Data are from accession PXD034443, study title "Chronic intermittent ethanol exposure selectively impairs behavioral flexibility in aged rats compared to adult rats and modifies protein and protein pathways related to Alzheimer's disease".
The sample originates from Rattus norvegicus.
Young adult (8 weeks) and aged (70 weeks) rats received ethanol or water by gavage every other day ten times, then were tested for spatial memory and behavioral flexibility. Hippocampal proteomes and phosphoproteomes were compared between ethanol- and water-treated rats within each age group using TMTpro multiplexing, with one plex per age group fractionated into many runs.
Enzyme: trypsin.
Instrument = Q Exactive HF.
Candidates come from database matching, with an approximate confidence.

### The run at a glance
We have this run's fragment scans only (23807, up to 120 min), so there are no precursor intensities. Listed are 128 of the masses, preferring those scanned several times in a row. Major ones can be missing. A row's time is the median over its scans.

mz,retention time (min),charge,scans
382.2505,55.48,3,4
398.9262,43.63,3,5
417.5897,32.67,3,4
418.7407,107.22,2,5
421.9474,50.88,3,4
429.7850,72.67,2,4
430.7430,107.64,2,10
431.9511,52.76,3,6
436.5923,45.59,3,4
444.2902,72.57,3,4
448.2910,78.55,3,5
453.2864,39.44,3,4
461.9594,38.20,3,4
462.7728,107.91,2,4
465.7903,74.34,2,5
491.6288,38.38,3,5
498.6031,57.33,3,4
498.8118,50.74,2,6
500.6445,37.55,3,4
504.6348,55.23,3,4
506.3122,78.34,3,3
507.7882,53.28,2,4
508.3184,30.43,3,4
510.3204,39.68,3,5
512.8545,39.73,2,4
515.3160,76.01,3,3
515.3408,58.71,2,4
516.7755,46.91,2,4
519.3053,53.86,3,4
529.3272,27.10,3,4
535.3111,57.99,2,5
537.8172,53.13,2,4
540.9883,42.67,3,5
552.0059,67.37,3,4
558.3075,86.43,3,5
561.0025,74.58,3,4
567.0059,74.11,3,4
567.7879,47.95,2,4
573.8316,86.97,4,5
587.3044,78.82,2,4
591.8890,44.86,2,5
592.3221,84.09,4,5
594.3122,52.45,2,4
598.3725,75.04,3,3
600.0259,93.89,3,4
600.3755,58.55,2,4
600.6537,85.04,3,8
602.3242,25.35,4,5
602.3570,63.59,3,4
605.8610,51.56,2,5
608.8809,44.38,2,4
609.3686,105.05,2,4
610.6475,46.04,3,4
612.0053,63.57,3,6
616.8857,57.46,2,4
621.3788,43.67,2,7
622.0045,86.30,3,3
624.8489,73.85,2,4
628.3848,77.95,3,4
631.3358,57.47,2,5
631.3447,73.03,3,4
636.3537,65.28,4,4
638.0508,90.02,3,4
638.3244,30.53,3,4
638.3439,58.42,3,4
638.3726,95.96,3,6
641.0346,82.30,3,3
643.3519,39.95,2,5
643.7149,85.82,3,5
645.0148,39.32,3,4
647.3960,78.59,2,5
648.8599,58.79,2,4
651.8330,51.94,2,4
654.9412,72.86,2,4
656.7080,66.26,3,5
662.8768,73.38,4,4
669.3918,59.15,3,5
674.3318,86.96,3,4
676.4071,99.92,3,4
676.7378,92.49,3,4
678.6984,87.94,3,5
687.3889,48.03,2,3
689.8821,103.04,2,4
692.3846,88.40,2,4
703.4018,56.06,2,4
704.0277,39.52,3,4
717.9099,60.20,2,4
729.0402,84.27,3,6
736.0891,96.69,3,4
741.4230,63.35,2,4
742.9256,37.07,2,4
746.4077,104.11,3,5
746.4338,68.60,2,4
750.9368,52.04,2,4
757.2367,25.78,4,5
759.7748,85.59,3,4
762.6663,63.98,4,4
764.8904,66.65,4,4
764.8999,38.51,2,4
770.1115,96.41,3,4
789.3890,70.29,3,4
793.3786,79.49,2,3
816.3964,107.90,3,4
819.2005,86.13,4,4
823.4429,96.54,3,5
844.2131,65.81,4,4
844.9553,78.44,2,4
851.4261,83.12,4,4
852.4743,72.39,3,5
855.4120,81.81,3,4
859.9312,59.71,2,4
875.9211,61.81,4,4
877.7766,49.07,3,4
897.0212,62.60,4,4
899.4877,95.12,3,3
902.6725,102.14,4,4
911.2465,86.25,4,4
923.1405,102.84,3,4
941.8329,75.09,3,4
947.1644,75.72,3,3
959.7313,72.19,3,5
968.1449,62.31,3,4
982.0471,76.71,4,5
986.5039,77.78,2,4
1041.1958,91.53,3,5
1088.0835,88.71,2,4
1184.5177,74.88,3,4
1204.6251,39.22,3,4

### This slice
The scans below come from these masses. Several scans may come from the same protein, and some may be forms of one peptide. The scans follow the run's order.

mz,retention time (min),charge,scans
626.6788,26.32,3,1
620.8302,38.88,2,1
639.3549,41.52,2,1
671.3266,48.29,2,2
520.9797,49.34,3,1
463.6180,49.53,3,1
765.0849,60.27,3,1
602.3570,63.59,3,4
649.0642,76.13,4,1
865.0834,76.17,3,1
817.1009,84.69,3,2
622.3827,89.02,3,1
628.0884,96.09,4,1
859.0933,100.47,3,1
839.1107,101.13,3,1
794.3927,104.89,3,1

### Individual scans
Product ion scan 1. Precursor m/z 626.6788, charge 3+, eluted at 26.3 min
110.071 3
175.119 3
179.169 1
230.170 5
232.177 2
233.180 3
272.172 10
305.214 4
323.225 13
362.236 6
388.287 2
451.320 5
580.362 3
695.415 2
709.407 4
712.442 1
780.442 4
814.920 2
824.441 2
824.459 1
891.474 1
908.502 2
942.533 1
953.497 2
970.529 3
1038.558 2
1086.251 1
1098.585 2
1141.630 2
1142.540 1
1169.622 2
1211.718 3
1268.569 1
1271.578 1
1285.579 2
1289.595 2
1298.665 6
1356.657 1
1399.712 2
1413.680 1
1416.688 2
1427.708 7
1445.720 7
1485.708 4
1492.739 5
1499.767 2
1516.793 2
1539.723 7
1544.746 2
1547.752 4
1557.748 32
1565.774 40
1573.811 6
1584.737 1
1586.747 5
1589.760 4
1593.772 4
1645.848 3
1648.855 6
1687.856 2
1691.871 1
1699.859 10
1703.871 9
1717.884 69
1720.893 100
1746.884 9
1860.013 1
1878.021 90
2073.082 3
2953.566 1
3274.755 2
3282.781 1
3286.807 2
Top candidate: (+304.21)-GPPREEQAEEK(+304.21)
Probability: 0.90
Assignments: 305.214 tag ion, 362.236 b1, 451.320 y1, 580.362 y2, 695.415 b4-NH3, 709.407 y3, 712.442 b4, 780.442 y4, 824.459 b5-NH3, 891.474 y5-NH3, 908.502 y5, 942.533 a6, 953.497 b6-NH3, 970.529 b6, 1098.585 b7, 1141.630 a8, 1169.622 b8, 1298.665 b9, 1399.712 a10, 1427.708 b10, 1499.767 y10-NH3, 1516.793 y10, 1878.021 parent

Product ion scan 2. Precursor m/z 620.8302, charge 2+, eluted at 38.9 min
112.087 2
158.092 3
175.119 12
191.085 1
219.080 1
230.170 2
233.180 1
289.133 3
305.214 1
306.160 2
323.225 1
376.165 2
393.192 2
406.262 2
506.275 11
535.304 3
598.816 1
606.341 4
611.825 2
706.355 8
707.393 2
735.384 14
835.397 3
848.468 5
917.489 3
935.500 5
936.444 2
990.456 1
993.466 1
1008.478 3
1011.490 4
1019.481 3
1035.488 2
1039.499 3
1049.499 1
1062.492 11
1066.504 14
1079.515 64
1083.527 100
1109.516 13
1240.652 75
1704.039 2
Top candidate: (+304.21)-TEAELSMR
Probability: 0.99
Assignments: 112.087 imm(R-NH3), 158.092 y1-NH3, 175.119 y1, 289.133 y2-NH3, 305.214 tag ion, 306.160 y2, 376.165 y3-NH3, 393.192 y3, 406.262 b1, 506.275 y4, 535.304 b2, 606.341 b3, 611.825 parent-H2O++, 706.355 y6, 707.393 a4, 735.384 b4, 835.397 y7, 848.468 b5, 917.489 b6-H2O, 935.500 b6, 1240.652 parent

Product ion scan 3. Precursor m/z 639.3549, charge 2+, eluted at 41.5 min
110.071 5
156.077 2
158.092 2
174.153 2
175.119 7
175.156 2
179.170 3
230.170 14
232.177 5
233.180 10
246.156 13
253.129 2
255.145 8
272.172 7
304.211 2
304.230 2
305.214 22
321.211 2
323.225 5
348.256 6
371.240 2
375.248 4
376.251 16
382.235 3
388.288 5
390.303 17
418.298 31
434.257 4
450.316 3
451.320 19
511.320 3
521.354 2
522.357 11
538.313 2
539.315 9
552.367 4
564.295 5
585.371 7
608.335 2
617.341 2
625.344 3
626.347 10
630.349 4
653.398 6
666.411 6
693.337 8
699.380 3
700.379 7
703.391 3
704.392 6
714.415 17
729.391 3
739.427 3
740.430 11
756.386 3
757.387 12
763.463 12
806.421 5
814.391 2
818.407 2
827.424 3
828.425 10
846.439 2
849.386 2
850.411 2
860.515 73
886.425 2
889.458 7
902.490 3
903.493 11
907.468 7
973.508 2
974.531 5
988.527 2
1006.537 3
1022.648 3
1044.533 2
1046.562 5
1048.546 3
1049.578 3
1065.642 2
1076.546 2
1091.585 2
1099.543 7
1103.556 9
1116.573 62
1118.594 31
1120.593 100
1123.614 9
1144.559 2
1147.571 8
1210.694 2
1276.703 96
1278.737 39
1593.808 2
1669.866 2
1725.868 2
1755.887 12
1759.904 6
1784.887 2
Top candidate: (+304.21)-GSDELTVPR
Probability: 0.90
Assignments: 158.092 y1-NH3, 175.119 y1, 255.145 y2-NH3, 272.172 y2, 305.214 tag ion, 371.240 y3, 564.295 b3, 585.371 y5, 630.349 parent-H2O++, 693.337 b4, 714.415 y6, 806.421 b5, 889.458 b6-H2O, 907.468 b6, 988.527 b7-H2O, 1006.537 b7

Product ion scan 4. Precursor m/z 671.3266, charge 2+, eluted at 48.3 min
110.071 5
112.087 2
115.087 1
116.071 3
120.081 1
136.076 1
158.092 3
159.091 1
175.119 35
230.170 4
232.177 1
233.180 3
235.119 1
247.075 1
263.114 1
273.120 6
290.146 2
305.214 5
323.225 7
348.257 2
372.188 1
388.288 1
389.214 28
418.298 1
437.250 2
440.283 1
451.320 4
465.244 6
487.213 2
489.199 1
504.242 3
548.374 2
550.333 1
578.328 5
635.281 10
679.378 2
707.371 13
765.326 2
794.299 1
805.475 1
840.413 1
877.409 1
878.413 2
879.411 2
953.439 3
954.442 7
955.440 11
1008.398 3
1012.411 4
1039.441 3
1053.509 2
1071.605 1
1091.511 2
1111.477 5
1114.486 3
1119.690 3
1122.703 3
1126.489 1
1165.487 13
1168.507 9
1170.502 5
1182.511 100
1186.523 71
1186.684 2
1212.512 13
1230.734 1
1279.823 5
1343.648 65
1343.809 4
Top candidate: (+304.21)-C(+57.02)LEMDVDR
Probability: 0.99
Assignments: 112.087 imm(R-NH3), 158.092 y1-NH3, 175.119 y1, 273.120 y2-NH3, 290.146 y2, 305.214 tag ion, 372.188 y3-NH3, 389.214 y3, 437.250 a1, 465.244 b1, 487.213 y4-NH3, 489.199 internal LEMD, 504.242 y4, 550.333 a2, 578.328 b2, 635.281 y5, 679.378 a3, 707.371 b3, 877.409 y7, 953.439 b5

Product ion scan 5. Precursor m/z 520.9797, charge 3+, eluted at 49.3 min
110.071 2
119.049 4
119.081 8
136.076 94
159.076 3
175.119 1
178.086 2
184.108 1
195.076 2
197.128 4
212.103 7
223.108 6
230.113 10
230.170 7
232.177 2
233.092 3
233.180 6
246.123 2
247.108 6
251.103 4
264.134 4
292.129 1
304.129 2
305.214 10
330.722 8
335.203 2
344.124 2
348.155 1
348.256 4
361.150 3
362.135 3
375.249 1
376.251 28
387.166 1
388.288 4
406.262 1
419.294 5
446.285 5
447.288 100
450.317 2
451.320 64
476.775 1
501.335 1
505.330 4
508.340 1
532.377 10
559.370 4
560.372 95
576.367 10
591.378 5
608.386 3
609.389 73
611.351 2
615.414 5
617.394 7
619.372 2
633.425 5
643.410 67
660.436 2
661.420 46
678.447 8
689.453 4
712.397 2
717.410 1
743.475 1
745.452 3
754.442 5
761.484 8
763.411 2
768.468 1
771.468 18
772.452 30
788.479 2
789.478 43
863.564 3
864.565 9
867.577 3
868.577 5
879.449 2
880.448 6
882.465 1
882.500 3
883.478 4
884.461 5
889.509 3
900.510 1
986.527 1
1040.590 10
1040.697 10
Top candidate: (+304.21)-AALTQYSAK(+304.21)
Probability: 0.99
Assignments: 136.076 imm(Y), 159.076 internal SA, 212.103 internal TQ-H2O, 223.108 internal YS-CO, 230.113 internal TQ, 233.092 internal YS-H2O, 251.103 internal YS, 264.134 internal QY-CO, 292.129 internal QY, 305.214 tag ion, 348.256 a1, 376.251 b1, 419.294 a2, 447.288 b2, 451.320 y1, 505.330 y2-NH3, 532.377 a3, 560.372 b3, 591.378 y3-H2O, 609.389 y3, 633.425 a4, 643.410 b4-H2O, 661.420 b4, 754.442 y4-H2O, 761.484 a5, 771.468 b5-H2O, 772.452 y4, 789.478 b5, 882.500 y5-H2O, 883.478 y5-NH3, 900.510 y5

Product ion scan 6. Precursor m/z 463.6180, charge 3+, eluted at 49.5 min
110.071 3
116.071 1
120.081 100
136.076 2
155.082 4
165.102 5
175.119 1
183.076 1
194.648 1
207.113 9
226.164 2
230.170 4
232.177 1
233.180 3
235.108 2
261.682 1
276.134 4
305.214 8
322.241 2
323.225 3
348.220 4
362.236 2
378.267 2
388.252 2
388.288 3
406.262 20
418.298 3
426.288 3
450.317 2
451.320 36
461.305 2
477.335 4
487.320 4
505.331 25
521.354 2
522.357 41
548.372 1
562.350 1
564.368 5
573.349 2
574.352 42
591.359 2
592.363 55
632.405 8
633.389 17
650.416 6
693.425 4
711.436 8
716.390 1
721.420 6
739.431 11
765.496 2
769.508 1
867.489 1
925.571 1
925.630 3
Top candidate: (+304.21)-TVSFQAK(+304.21)
Probability: 0.99
Assignments: 120.081 imm(F), 207.113 internal SF-CO, 226.164 y1++, 235.108 internal SF, 261.682 y2++, 276.134 internal FQ, 305.214 tag ion, 378.267 a1, 406.262 b1, 451.320 y1, 477.335 a2, 487.320 b2-H2O, 505.331 b2, 522.357 y2, 564.368 a3, 574.352 b3-H2O, 592.363 b3, 632.405 y3-H2O, 633.389 y3-NH3, 650.416 y3, 711.436 a4, 721.420 b4-H2O, 739.431 b4, 867.489 b5

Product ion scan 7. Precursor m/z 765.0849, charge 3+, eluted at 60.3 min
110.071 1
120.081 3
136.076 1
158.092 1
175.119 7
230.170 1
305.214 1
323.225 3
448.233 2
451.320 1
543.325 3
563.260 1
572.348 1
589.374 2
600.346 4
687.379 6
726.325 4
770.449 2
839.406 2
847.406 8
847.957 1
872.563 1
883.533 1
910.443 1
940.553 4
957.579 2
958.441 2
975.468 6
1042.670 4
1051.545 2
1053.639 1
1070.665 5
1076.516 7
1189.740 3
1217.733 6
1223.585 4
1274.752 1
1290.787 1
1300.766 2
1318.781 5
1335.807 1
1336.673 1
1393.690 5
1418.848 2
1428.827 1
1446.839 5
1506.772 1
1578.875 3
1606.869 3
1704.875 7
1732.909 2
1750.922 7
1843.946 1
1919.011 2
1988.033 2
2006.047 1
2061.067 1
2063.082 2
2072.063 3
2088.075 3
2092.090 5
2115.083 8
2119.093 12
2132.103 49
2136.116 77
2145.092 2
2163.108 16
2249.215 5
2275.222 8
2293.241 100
Top candidate: (+304.21)-QRPTIGLFTQC(+57.02)SGPASLR
Probability: 0.99
Assignments: 120.081 imm(F), 158.092 y1-NH3, 175.119 y1, 305.214 tag ion, 543.325 y5, 572.348 b2-NH3, 589.374 b2, 600.346 y6, 687.379 y7, 770.449 b4-NH3, 847.406 y8, 883.533 b5-NH3, 940.553 b6-NH3, 957.579 b6, 958.441 y9-NH3, 975.468 y9, 1042.670 a7, 1053.639 b7-NH3, 1070.665 b7, 1076.516 y10, 1189.740 a8, 1217.733 b8, 1223.585 y11, 1290.787 a9, 1300.766 b9-H2O, 1318.781 b9, 1336.673 y12, 1393.690 y13, 1418.848 a10, 1428.827 b10-H2O, 1446.839 b10, 1506.772 y14, 1578.875 a11, 1606.869 b11, 1704.875 y16, 1732.909 b13-H2O, 1750.922 b13, 1843.946 y17-NH3, 1919.011 b15, 1988.033 b16-H2O, 2006.047 b16, 2293.241 parent

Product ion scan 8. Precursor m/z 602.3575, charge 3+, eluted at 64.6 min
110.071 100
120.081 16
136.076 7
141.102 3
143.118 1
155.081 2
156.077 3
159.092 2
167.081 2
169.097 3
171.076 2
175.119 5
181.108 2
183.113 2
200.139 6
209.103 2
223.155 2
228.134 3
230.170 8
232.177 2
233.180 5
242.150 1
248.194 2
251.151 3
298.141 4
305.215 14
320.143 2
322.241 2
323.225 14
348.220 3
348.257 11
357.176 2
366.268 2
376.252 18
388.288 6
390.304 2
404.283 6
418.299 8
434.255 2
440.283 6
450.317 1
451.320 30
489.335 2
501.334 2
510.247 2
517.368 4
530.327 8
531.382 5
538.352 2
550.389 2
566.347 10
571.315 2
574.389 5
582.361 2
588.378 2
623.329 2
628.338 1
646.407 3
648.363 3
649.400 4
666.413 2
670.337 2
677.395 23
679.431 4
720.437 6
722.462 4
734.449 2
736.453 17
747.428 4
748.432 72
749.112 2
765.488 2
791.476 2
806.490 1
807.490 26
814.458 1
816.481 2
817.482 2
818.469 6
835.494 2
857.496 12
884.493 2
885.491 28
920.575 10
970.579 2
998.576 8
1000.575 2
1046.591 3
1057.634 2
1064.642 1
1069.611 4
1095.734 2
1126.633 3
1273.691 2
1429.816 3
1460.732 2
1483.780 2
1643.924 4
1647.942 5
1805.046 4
Top candidate: (+304.21)-APGFAHLAGLDK(+304.21)
Probability: 0.99
Assignments: 110.071 imm(H), 120.081 imm(F), 155.081 internal PG, 181.108 internal AH-CO, 209.103 internal AH, 223.155 internal HL-CO, 242.150 internal LAG, 251.151 internal HL, 305.215 tag ion, 348.257 a1, 357.176 internal AGLD, 376.252 b1, 451.320 y1, 510.247 internal PGFAH, 530.327 b3, 566.347 y2, 623.329 internal PGFAHL, 649.400 a4, 677.395 b4, 679.431 y3, 720.437 a5, 736.453 y4, 748.432 b5, 807.490 y5, 857.496 a6, 885.491 b6, 920.575 y6, 970.579 a7, 998.576 b7, 1057.634 y7, 1069.611 b8, 1126.633 b9, 1429.816 y11

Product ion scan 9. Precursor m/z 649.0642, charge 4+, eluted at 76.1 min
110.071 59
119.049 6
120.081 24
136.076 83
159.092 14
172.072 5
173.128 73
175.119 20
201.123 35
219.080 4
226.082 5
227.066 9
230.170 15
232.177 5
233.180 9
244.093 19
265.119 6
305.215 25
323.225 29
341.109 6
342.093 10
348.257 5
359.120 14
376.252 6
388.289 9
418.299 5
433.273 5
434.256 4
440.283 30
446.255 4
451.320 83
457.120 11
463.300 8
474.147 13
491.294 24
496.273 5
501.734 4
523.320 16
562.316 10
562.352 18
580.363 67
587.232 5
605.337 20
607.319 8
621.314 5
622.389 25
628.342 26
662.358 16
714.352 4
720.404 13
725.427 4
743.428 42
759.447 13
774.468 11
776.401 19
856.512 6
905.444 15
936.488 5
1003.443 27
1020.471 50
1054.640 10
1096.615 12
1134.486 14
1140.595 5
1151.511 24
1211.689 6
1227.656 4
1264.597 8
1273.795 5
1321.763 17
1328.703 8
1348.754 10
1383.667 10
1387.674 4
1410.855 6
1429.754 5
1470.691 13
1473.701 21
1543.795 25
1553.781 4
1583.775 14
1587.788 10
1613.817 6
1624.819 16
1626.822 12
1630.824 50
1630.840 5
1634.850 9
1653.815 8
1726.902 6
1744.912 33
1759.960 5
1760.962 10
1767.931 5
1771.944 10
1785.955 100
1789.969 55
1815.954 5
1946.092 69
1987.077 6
Top candidate: (+304.21)-WNGNEDMIDQDDLYEK(+304.21)
Probability: 0.99
Assignments: 136.076 imm(Y), 159.092 imm(W), 305.215 tag ion, 341.109 internal NED-H2O, 359.120 internal NED, 451.320 y1, 463.300 a1, 474.147 internal DQDD, 491.294 b1, 562.352 y2-H2O, 580.363 y2, 605.337 b2, 662.358 b3, 743.428 y3, 776.401 b4, 856.512 y4, 905.444 b5, 1003.443 b6-NH3, 1020.471 b6, 1134.486 b7-NH3, 1151.511 b7, 1264.597 b8

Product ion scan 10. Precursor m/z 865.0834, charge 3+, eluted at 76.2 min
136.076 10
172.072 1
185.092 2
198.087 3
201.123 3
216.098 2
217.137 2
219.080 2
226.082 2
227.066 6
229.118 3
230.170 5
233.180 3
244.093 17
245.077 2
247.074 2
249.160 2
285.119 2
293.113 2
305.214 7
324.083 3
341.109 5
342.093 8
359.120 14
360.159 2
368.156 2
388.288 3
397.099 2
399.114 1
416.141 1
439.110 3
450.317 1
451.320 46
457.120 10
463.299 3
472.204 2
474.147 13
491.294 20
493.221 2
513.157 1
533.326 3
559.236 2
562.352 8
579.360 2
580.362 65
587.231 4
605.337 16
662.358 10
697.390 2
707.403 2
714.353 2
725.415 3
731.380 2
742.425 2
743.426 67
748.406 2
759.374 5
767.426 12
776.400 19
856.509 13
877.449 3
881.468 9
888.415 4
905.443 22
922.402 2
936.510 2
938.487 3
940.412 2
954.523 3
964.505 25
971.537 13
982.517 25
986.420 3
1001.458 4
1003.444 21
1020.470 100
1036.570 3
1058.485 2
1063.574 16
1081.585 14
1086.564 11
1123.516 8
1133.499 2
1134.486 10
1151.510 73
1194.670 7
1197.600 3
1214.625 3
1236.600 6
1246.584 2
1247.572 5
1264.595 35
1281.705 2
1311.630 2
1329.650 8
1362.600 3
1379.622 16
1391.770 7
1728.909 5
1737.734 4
Same neutral mass as scan 9, in a different charge state and at about the same time. Shared peaks include that scan's b5, b6, b7, b8, y1, y2, y3 and y4.
Top candidate: (+304.21)-WNGNEDMIDQDDLYEK(+304.21)
Probability: 0.99
Assignments: 136.076 imm(Y), 172.072 internal NG, 201.123 internal ID-CO, 216.098 internal NE-CO, 219.080 internal DM-CO, 226.082 internal NE-H2O, 227.066 internal ED-H2O, 229.118 internal ID, 244.093 internal NE, 245.077 internal ED, 247.074 internal DM, 293.113 internal YE, 305.214 tag ion, 341.109 internal NED-H2O, 359.120 internal NED, 360.159 internal DMI, 416.141 internal GNED, 451.320 y1, 463.299 a1, 472.204 internal IDQD, 474.147 internal DQDD, 491.294 b1, 562.352 y2-H2O, 580.362 y2, 605.337 b2, 662.358 b3, 725.415 y3-H2O, 743.426 y3, 748.406 a4, 759.374 b4-NH3, 776.400 b4, 856.509 y4, 877.449 a5, 888.415 b5-NH3, 905.443 b5, 971.537 y5, 1003.444 b6-NH3, 1020.470 b6, 1086.564 y6, 1123.516 a7, 1133.499 b7-H2O, 1134.486 b7-NH3, 1151.510 b7, 1197.600 y7-NH3, 1214.625 y7, 1236.600 a8, 1246.584 b8-H2O, 1247.572 b8-NH3, 1264.595 b8, 1311.630 y8-H2O, 1329.650 y8, 1362.600 b9-NH3, 1379.622 b9, 1737.734 b12

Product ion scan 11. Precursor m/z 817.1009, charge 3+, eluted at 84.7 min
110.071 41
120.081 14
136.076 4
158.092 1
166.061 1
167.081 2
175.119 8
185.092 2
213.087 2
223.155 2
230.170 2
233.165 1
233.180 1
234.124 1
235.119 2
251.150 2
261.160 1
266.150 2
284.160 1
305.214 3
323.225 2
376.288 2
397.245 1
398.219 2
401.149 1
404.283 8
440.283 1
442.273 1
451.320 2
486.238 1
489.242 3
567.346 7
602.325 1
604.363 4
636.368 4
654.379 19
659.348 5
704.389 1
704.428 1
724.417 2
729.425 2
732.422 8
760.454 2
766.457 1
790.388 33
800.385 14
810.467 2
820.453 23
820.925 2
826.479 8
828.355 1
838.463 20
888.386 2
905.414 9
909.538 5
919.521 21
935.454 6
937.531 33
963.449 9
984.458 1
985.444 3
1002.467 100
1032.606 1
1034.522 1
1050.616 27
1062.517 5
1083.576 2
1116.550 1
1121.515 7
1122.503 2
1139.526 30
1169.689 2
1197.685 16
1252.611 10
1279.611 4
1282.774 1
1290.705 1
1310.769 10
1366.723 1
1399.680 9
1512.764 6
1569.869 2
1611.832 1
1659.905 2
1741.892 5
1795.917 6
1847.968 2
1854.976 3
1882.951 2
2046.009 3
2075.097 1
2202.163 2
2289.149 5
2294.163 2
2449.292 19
Top candidate: (+304.21)-VYSPSVLFLHPDMGIGGAER
Probability: 0.99
Assignments: 110.071 imm(H), 120.081 imm(F), 136.076 imm(Y), 158.092 y1-NH3, 167.081 internal SP-H2O, 175.119 y1, 185.092 internal SP, 213.087 internal PD, 223.155 internal LH-CO, 233.165 internal LF-CO, 235.119 internal HP, 251.150 internal LH, 261.160 internal LF, 266.150 internal PSV-H2O, 284.160 internal PSV, 305.214 tag ion, 376.288 a1, 397.245 internal PSVL, 398.219 internal FLH, 401.149 internal PDMG, 404.283 b1, 489.242 y5, 567.346 b2, 602.325 y6, 636.368 b3-H2O, 654.379 b3, 659.348 y7, 724.417 b10++, 790.388 y8, 810.467 a5, 820.453 b5-H2O, 838.463 b5, 888.386 y9-NH3, 905.414 y9, 909.538 a6, 919.521 b6-H2O, 937.531 b6, 984.458 y10-H2O, 985.444 y10-NH3, 1002.467 y10, 1032.606 b7-H2O, 1050.616 b7, 1121.515 y11-H2O, 1122.503 y11-NH3, 1139.526 y11, 1169.689 a8, 1197.685 b8, 1252.611 y12, 1282.774 a9, 1310.769 b9, 1399.680 y13, 1512.764 y14, 1611.832 y15, 1659.905 b12, 1795.917 y17, 1847.968 b14, 1882.951 y18, 2046.009 y19, 2075.097 b17, 2449.292 parent

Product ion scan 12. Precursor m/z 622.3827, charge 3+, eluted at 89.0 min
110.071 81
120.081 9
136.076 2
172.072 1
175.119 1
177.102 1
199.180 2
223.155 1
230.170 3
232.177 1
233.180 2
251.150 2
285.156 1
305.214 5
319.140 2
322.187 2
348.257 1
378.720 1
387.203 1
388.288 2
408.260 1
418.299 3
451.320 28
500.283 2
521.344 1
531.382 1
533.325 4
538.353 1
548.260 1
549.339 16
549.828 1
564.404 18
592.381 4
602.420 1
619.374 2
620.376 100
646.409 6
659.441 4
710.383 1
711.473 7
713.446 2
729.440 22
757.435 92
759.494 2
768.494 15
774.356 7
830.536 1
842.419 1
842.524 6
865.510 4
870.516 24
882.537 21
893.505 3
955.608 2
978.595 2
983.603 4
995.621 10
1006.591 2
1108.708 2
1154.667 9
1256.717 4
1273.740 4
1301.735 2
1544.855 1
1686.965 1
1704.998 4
Top candidate: (+304.21)-MLAHLINGFIK(+304.21)
Probability: 0.99
Assignments: 110.071 imm(H), 120.081 imm(F), 172.072 internal NG, 223.155 internal HL-CO, 251.150 internal HL, 285.156 internal ING, 305.214 tag ion, 319.140 internal NGF, 322.187 internal LAH, 408.260 a1, 451.320 y1, 521.344 a2, 549.339 b2, 564.404 y2, 592.381 a3, 620.376 b3, 711.473 y3, 729.440 a4, 757.435 b4, 768.494 y4, 842.524 a5, 865.510 y5-NH3, 870.516 b5, 882.537 y5, 955.608 a6, 978.595 y6-NH3, 983.603 b6, 995.621 y6, 1108.708 y7, 1154.667 b8, 1273.740 a9, 1301.735 b9

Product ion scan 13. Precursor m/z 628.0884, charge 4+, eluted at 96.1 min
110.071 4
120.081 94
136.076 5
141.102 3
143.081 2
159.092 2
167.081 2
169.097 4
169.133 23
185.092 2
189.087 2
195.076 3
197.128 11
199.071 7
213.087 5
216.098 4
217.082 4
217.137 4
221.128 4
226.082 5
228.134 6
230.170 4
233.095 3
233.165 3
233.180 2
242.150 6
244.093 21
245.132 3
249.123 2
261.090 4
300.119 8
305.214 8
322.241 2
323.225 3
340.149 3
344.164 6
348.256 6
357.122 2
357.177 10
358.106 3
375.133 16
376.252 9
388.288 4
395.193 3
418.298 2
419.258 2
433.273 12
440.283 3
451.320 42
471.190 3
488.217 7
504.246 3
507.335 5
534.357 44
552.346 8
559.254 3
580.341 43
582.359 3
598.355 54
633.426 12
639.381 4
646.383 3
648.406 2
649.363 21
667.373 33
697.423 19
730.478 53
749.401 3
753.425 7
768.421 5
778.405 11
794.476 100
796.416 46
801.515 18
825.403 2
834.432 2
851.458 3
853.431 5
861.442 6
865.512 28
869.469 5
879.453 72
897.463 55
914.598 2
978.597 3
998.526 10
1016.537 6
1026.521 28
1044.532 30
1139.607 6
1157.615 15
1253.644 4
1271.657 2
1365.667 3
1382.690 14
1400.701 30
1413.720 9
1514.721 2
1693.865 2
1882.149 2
Top candidate: (+304.21)-AGFSETFLNEMIAPVM(+15.99)K(+304.21)
Probability: 0.99
Assignments: 120.081 imm(F), 141.102 internal AP-CO, 169.097 internal AP, 169.133 internal PV-CO, 189.087 internal SE-CO, 197.128 internal PV, 199.071 internal SE-H2O, 216.098 internal NE-CO, 217.082 internal SE, 217.137 internal MI-CO, 221.128 internal TF-CO, 226.082 internal NE-H2O, 228.134 internal LN, 233.095 internal EM-CO, 244.093 internal NE, 245.132 internal MI, 249.123 internal TF, 261.090 internal EM, 305.214 tag ion, 344.164 internal PVM(+15.99), 348.256 a1, 357.122 internal NEM-H2O, 357.177 internal LNE, 375.133 internal NEM, 376.252 b1, 433.273 b2, 451.320 y1, 488.217 internal LNEM, 504.246 internal FLNE, 534.357 y2-CH4SO, 552.346 a3, 580.341 b3, 598.355 y2, 633.426 y3-CH4SO, 639.381 a4, 649.363 b4-H2O, 667.373 b4, 697.423 y3, 730.478 y4-CH4SO, 768.421 a5, 778.405 b5-H2O, 794.476 y4, 796.416 b5, 801.515 y5-CH4SO, 865.512 y5, 869.469 a6, 879.453 b6-H2O, 897.463 b6, 914.598 y6-CH4SO, 978.597 y6, 1016.537 a7, 1026.521 b7-H2O, 1044.532 b7, 1139.607 b8-H2O, 1157.615 b8, 1253.644 b9-H2O, 1271.657 b9, 1382.690 b10-H2O, 1400.701 b10, 1514.721 b11-NH3

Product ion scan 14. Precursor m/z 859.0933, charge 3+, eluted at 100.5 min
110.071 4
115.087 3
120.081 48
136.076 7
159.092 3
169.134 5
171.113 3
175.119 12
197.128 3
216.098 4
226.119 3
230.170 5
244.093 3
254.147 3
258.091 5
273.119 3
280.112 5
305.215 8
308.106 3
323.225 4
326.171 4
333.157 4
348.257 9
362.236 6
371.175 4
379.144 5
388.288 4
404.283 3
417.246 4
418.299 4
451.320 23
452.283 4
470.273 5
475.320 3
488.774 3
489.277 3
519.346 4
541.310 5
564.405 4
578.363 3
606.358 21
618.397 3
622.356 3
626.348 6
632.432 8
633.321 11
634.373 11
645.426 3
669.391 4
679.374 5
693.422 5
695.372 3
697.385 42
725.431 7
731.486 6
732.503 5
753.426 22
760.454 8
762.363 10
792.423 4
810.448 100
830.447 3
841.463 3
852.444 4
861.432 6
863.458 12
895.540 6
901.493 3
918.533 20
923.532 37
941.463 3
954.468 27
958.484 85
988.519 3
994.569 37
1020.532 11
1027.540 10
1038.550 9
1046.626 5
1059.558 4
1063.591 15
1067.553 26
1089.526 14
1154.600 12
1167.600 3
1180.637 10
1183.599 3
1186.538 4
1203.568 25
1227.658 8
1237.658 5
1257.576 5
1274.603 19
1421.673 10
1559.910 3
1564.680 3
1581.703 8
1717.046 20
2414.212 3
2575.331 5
Top candidate: (+304.21)-GPFFGLAC(+57.02)FANMPVESELER
Probability: 0.99
Assignments: 120.081 imm(F), 169.134 internal PV-CO, 171.113 internal GL, 175.119 y1, 197.128 internal PV, 280.112 internal C(+57.02)F-CO, 305.215 tag ion, 308.106 internal C(+57.02)F, 326.171 internal PVE, 333.157 internal FAN, 362.236 b1, 379.144 internal AC(+57.02)F, 417.246 y3, 578.363 a3, 606.358 b3, 633.321 y5, 725.431 a4, 753.426 b4, 762.363 y6, 810.448 b5, 861.432 y7, 895.540 a6, 923.532 b6, 941.463 y8-NH3, 958.484 y8, 994.569 b7, 1089.526 y9, 1154.600 b8, 1186.538 y10-NH3, 1203.568 y10, 1257.576 y11-NH3, 1274.603 y11, 1421.673 y12, 1564.680 y13-NH3, 1581.703 y13

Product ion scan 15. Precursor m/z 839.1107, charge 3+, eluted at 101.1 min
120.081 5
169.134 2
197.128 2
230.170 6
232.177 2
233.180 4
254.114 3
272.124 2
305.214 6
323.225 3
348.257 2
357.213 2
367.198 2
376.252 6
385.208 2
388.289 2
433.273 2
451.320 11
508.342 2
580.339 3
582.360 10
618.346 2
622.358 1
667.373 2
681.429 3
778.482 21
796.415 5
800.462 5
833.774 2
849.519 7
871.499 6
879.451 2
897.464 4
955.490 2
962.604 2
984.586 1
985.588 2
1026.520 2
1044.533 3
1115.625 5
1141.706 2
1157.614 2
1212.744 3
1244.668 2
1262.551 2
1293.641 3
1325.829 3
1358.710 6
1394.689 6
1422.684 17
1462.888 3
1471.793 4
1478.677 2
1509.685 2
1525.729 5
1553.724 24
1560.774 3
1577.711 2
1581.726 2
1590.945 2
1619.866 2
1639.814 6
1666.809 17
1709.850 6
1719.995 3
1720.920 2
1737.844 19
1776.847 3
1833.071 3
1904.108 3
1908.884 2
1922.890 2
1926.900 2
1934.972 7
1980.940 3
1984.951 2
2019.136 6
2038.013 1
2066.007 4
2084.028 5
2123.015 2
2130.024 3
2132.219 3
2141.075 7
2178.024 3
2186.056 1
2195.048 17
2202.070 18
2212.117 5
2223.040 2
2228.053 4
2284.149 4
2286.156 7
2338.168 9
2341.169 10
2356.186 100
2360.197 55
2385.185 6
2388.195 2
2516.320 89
Relative to scan 13, this peptide measures about 5.99 Da heavier. Recurring here: scan 13's b2, b3, b4, b5, b6, b7, b8 and y1.
Top candidate: (+304.21)-AGFSETFLNEMIAPVMK(+304.21) with a sodium ion in place of a proton (+21.982 Da); the site is not settled
Probability: 0.90
Assignments: 120.081 imm(F), 305.214 tag ion, 348.257 a1, 376.252 b1, 433.273 b2, 451.320 y1, 580.339 b3, 582.360 y2, 667.373 b4, 681.429 y3, 778.482 y4, 796.415 b5, 849.519 y5, 879.451 b6-H2O, 897.464 b6, 962.604 y6, 1026.520 b7-H2O, 1044.533 b7, 1157.614 b8, 1244.668 y8, 1358.710 y9, 1394.689 a10, 1422.684 b10, 1471.793 y10, 1525.729 a11, 1553.724 b11, 1666.809 b12, 1709.850 a13, 1737.844 b13

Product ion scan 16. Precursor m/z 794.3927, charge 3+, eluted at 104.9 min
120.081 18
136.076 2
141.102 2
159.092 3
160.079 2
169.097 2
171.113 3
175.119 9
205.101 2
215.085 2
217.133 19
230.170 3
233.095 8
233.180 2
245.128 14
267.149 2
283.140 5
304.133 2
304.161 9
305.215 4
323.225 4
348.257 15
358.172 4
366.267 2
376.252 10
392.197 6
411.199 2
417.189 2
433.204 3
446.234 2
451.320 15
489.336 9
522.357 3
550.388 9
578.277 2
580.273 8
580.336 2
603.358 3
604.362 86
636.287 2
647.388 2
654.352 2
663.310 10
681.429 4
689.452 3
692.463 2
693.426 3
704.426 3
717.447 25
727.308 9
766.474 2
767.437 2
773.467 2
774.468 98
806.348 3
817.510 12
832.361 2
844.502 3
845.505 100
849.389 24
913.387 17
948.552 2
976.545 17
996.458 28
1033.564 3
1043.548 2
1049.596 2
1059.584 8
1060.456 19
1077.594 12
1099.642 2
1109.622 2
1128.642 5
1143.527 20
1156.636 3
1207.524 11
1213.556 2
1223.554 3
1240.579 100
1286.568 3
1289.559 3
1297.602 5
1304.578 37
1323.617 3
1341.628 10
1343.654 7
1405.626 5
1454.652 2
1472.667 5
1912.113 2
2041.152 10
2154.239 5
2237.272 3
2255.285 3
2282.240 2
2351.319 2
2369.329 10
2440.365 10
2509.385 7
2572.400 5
Top candidate: (+304.21)-ALDIGAMTPFFWM(+15.99)FEER
Probability: 0.99
Assignments: 120.081 imm(F), 159.092 imm(W), 171.113 internal IG, 175.119 y1, 205.101 internal MT-CO, 215.085 internal MT-H2O, 217.133 internal PF-CO, 233.095 internal MT, 245.128 internal PF, 304.133 internal AMT, 304.161 y2, 305.215 tag ion, 348.257 a1, 376.252 b1, 392.197 internal PFF, 433.204 y3, 489.336 b2, 578.277 internal PFFW, 580.273 y4, 604.362 b3, 663.310 y5-CH4SO, 689.452 a4, 717.447 b4, 727.308 y5, 774.468 b5, 817.510 a6, 845.505 b6, 849.389 y6-CH4SO, 913.387 y6, 948.552 a7, 976.545 b7, 996.458 y7-CH4SO, 1049.596 a8, 1059.584 b8-H2O, 1060.456 y7, 1077.594 b8, 1143.527 y8-CH4SO, 1156.636 b9-H2O, 1207.524 y8, 1240.579 y9-CH4SO, 1286.568 y9-H2O, 1304.578 y9, 1341.628 y10-CH4SO, 1405.626 y10, 1472.667 y11-CH4SO

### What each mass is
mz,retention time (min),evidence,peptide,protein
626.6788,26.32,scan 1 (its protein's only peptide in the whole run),(+304.21)-GPPREEQAEEK(+304.21),Phactr2 (rests on one peptide)
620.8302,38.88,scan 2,(+304.21)-TEAELSMR,Srcin1
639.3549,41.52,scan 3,(+304.21)-GSDELTVPR,Srcin1
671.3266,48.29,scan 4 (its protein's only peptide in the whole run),(+304.21)-C(+57.02)LEMDVDR,Pak3 (rests on one peptide)
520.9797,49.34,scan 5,(+304.21)-AALTQYSAK(+304.21),Srcin1
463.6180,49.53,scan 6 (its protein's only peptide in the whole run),(+304.21)-TVSFQAK(+304.21),Mrpl57 (rests on one peptide)
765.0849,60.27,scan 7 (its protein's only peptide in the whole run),(+304.21)-QRPTIGLFTQC(+57.02)SGPASLR,Slit1 (rests on one peptide)
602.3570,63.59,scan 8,(+304.21)-APGFAHLAGLDK(+304.21),Ndufs2
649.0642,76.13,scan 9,(+304.21)-WNGNEDMIDQDDLYEK(+304.21),Pcyox1
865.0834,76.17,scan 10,(+304.21)-WNGNEDMIDQDDLYEK(+304.21),Pcyox1
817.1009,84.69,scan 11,(+304.21)-VYSPSVLFLHPDMGIGGAER,Alg2
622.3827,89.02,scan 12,(+304.21)-MLAHLINGFIK(+304.21),Vps35l
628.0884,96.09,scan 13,(+304.21)-AGFSETFLNEMIAPVM(+15.99)K(+304.21),Pcyox1
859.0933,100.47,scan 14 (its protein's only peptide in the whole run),(+304.21)-GPFFGLAC(+57.02)FANMPVESELER,Dennd11 (rests on one peptide)
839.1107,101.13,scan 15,"(+304.21)-AGFSETFLNEMIAPVMK(+304.21) and a sodium ion in place of a proton (+21.982 Da), position not fixed by the fragments",Pcyox1
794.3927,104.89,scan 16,(+304.21)-ALDIGAMTPFFWM(+15.99)FEER,Ndufs2

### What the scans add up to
- Scans 2, 3 and 5: 3 peptides of SRC kinase signaling inhibitor 1 (Srcin1, Q9QXY2). These scans cover residues 723-730, 954-962 and 1020-1028 of its 1197 residues.
- Scans 8 and 16: 2 peptides of NADH dehydrogenase [ubiquinone] iron-sulfur protein 2, mitochondrial (Ndufs2, Q641Y2). These scans cover residues 191-207 and 426-437 of its 463 residues.
- Scans 9, 10, 13 and 15: 2 peptides of Prenylcysteine oxidase 1 (Pcyox1, Q99ML5). These scans cover residues 206-222 and 484-499 of its 504 residues.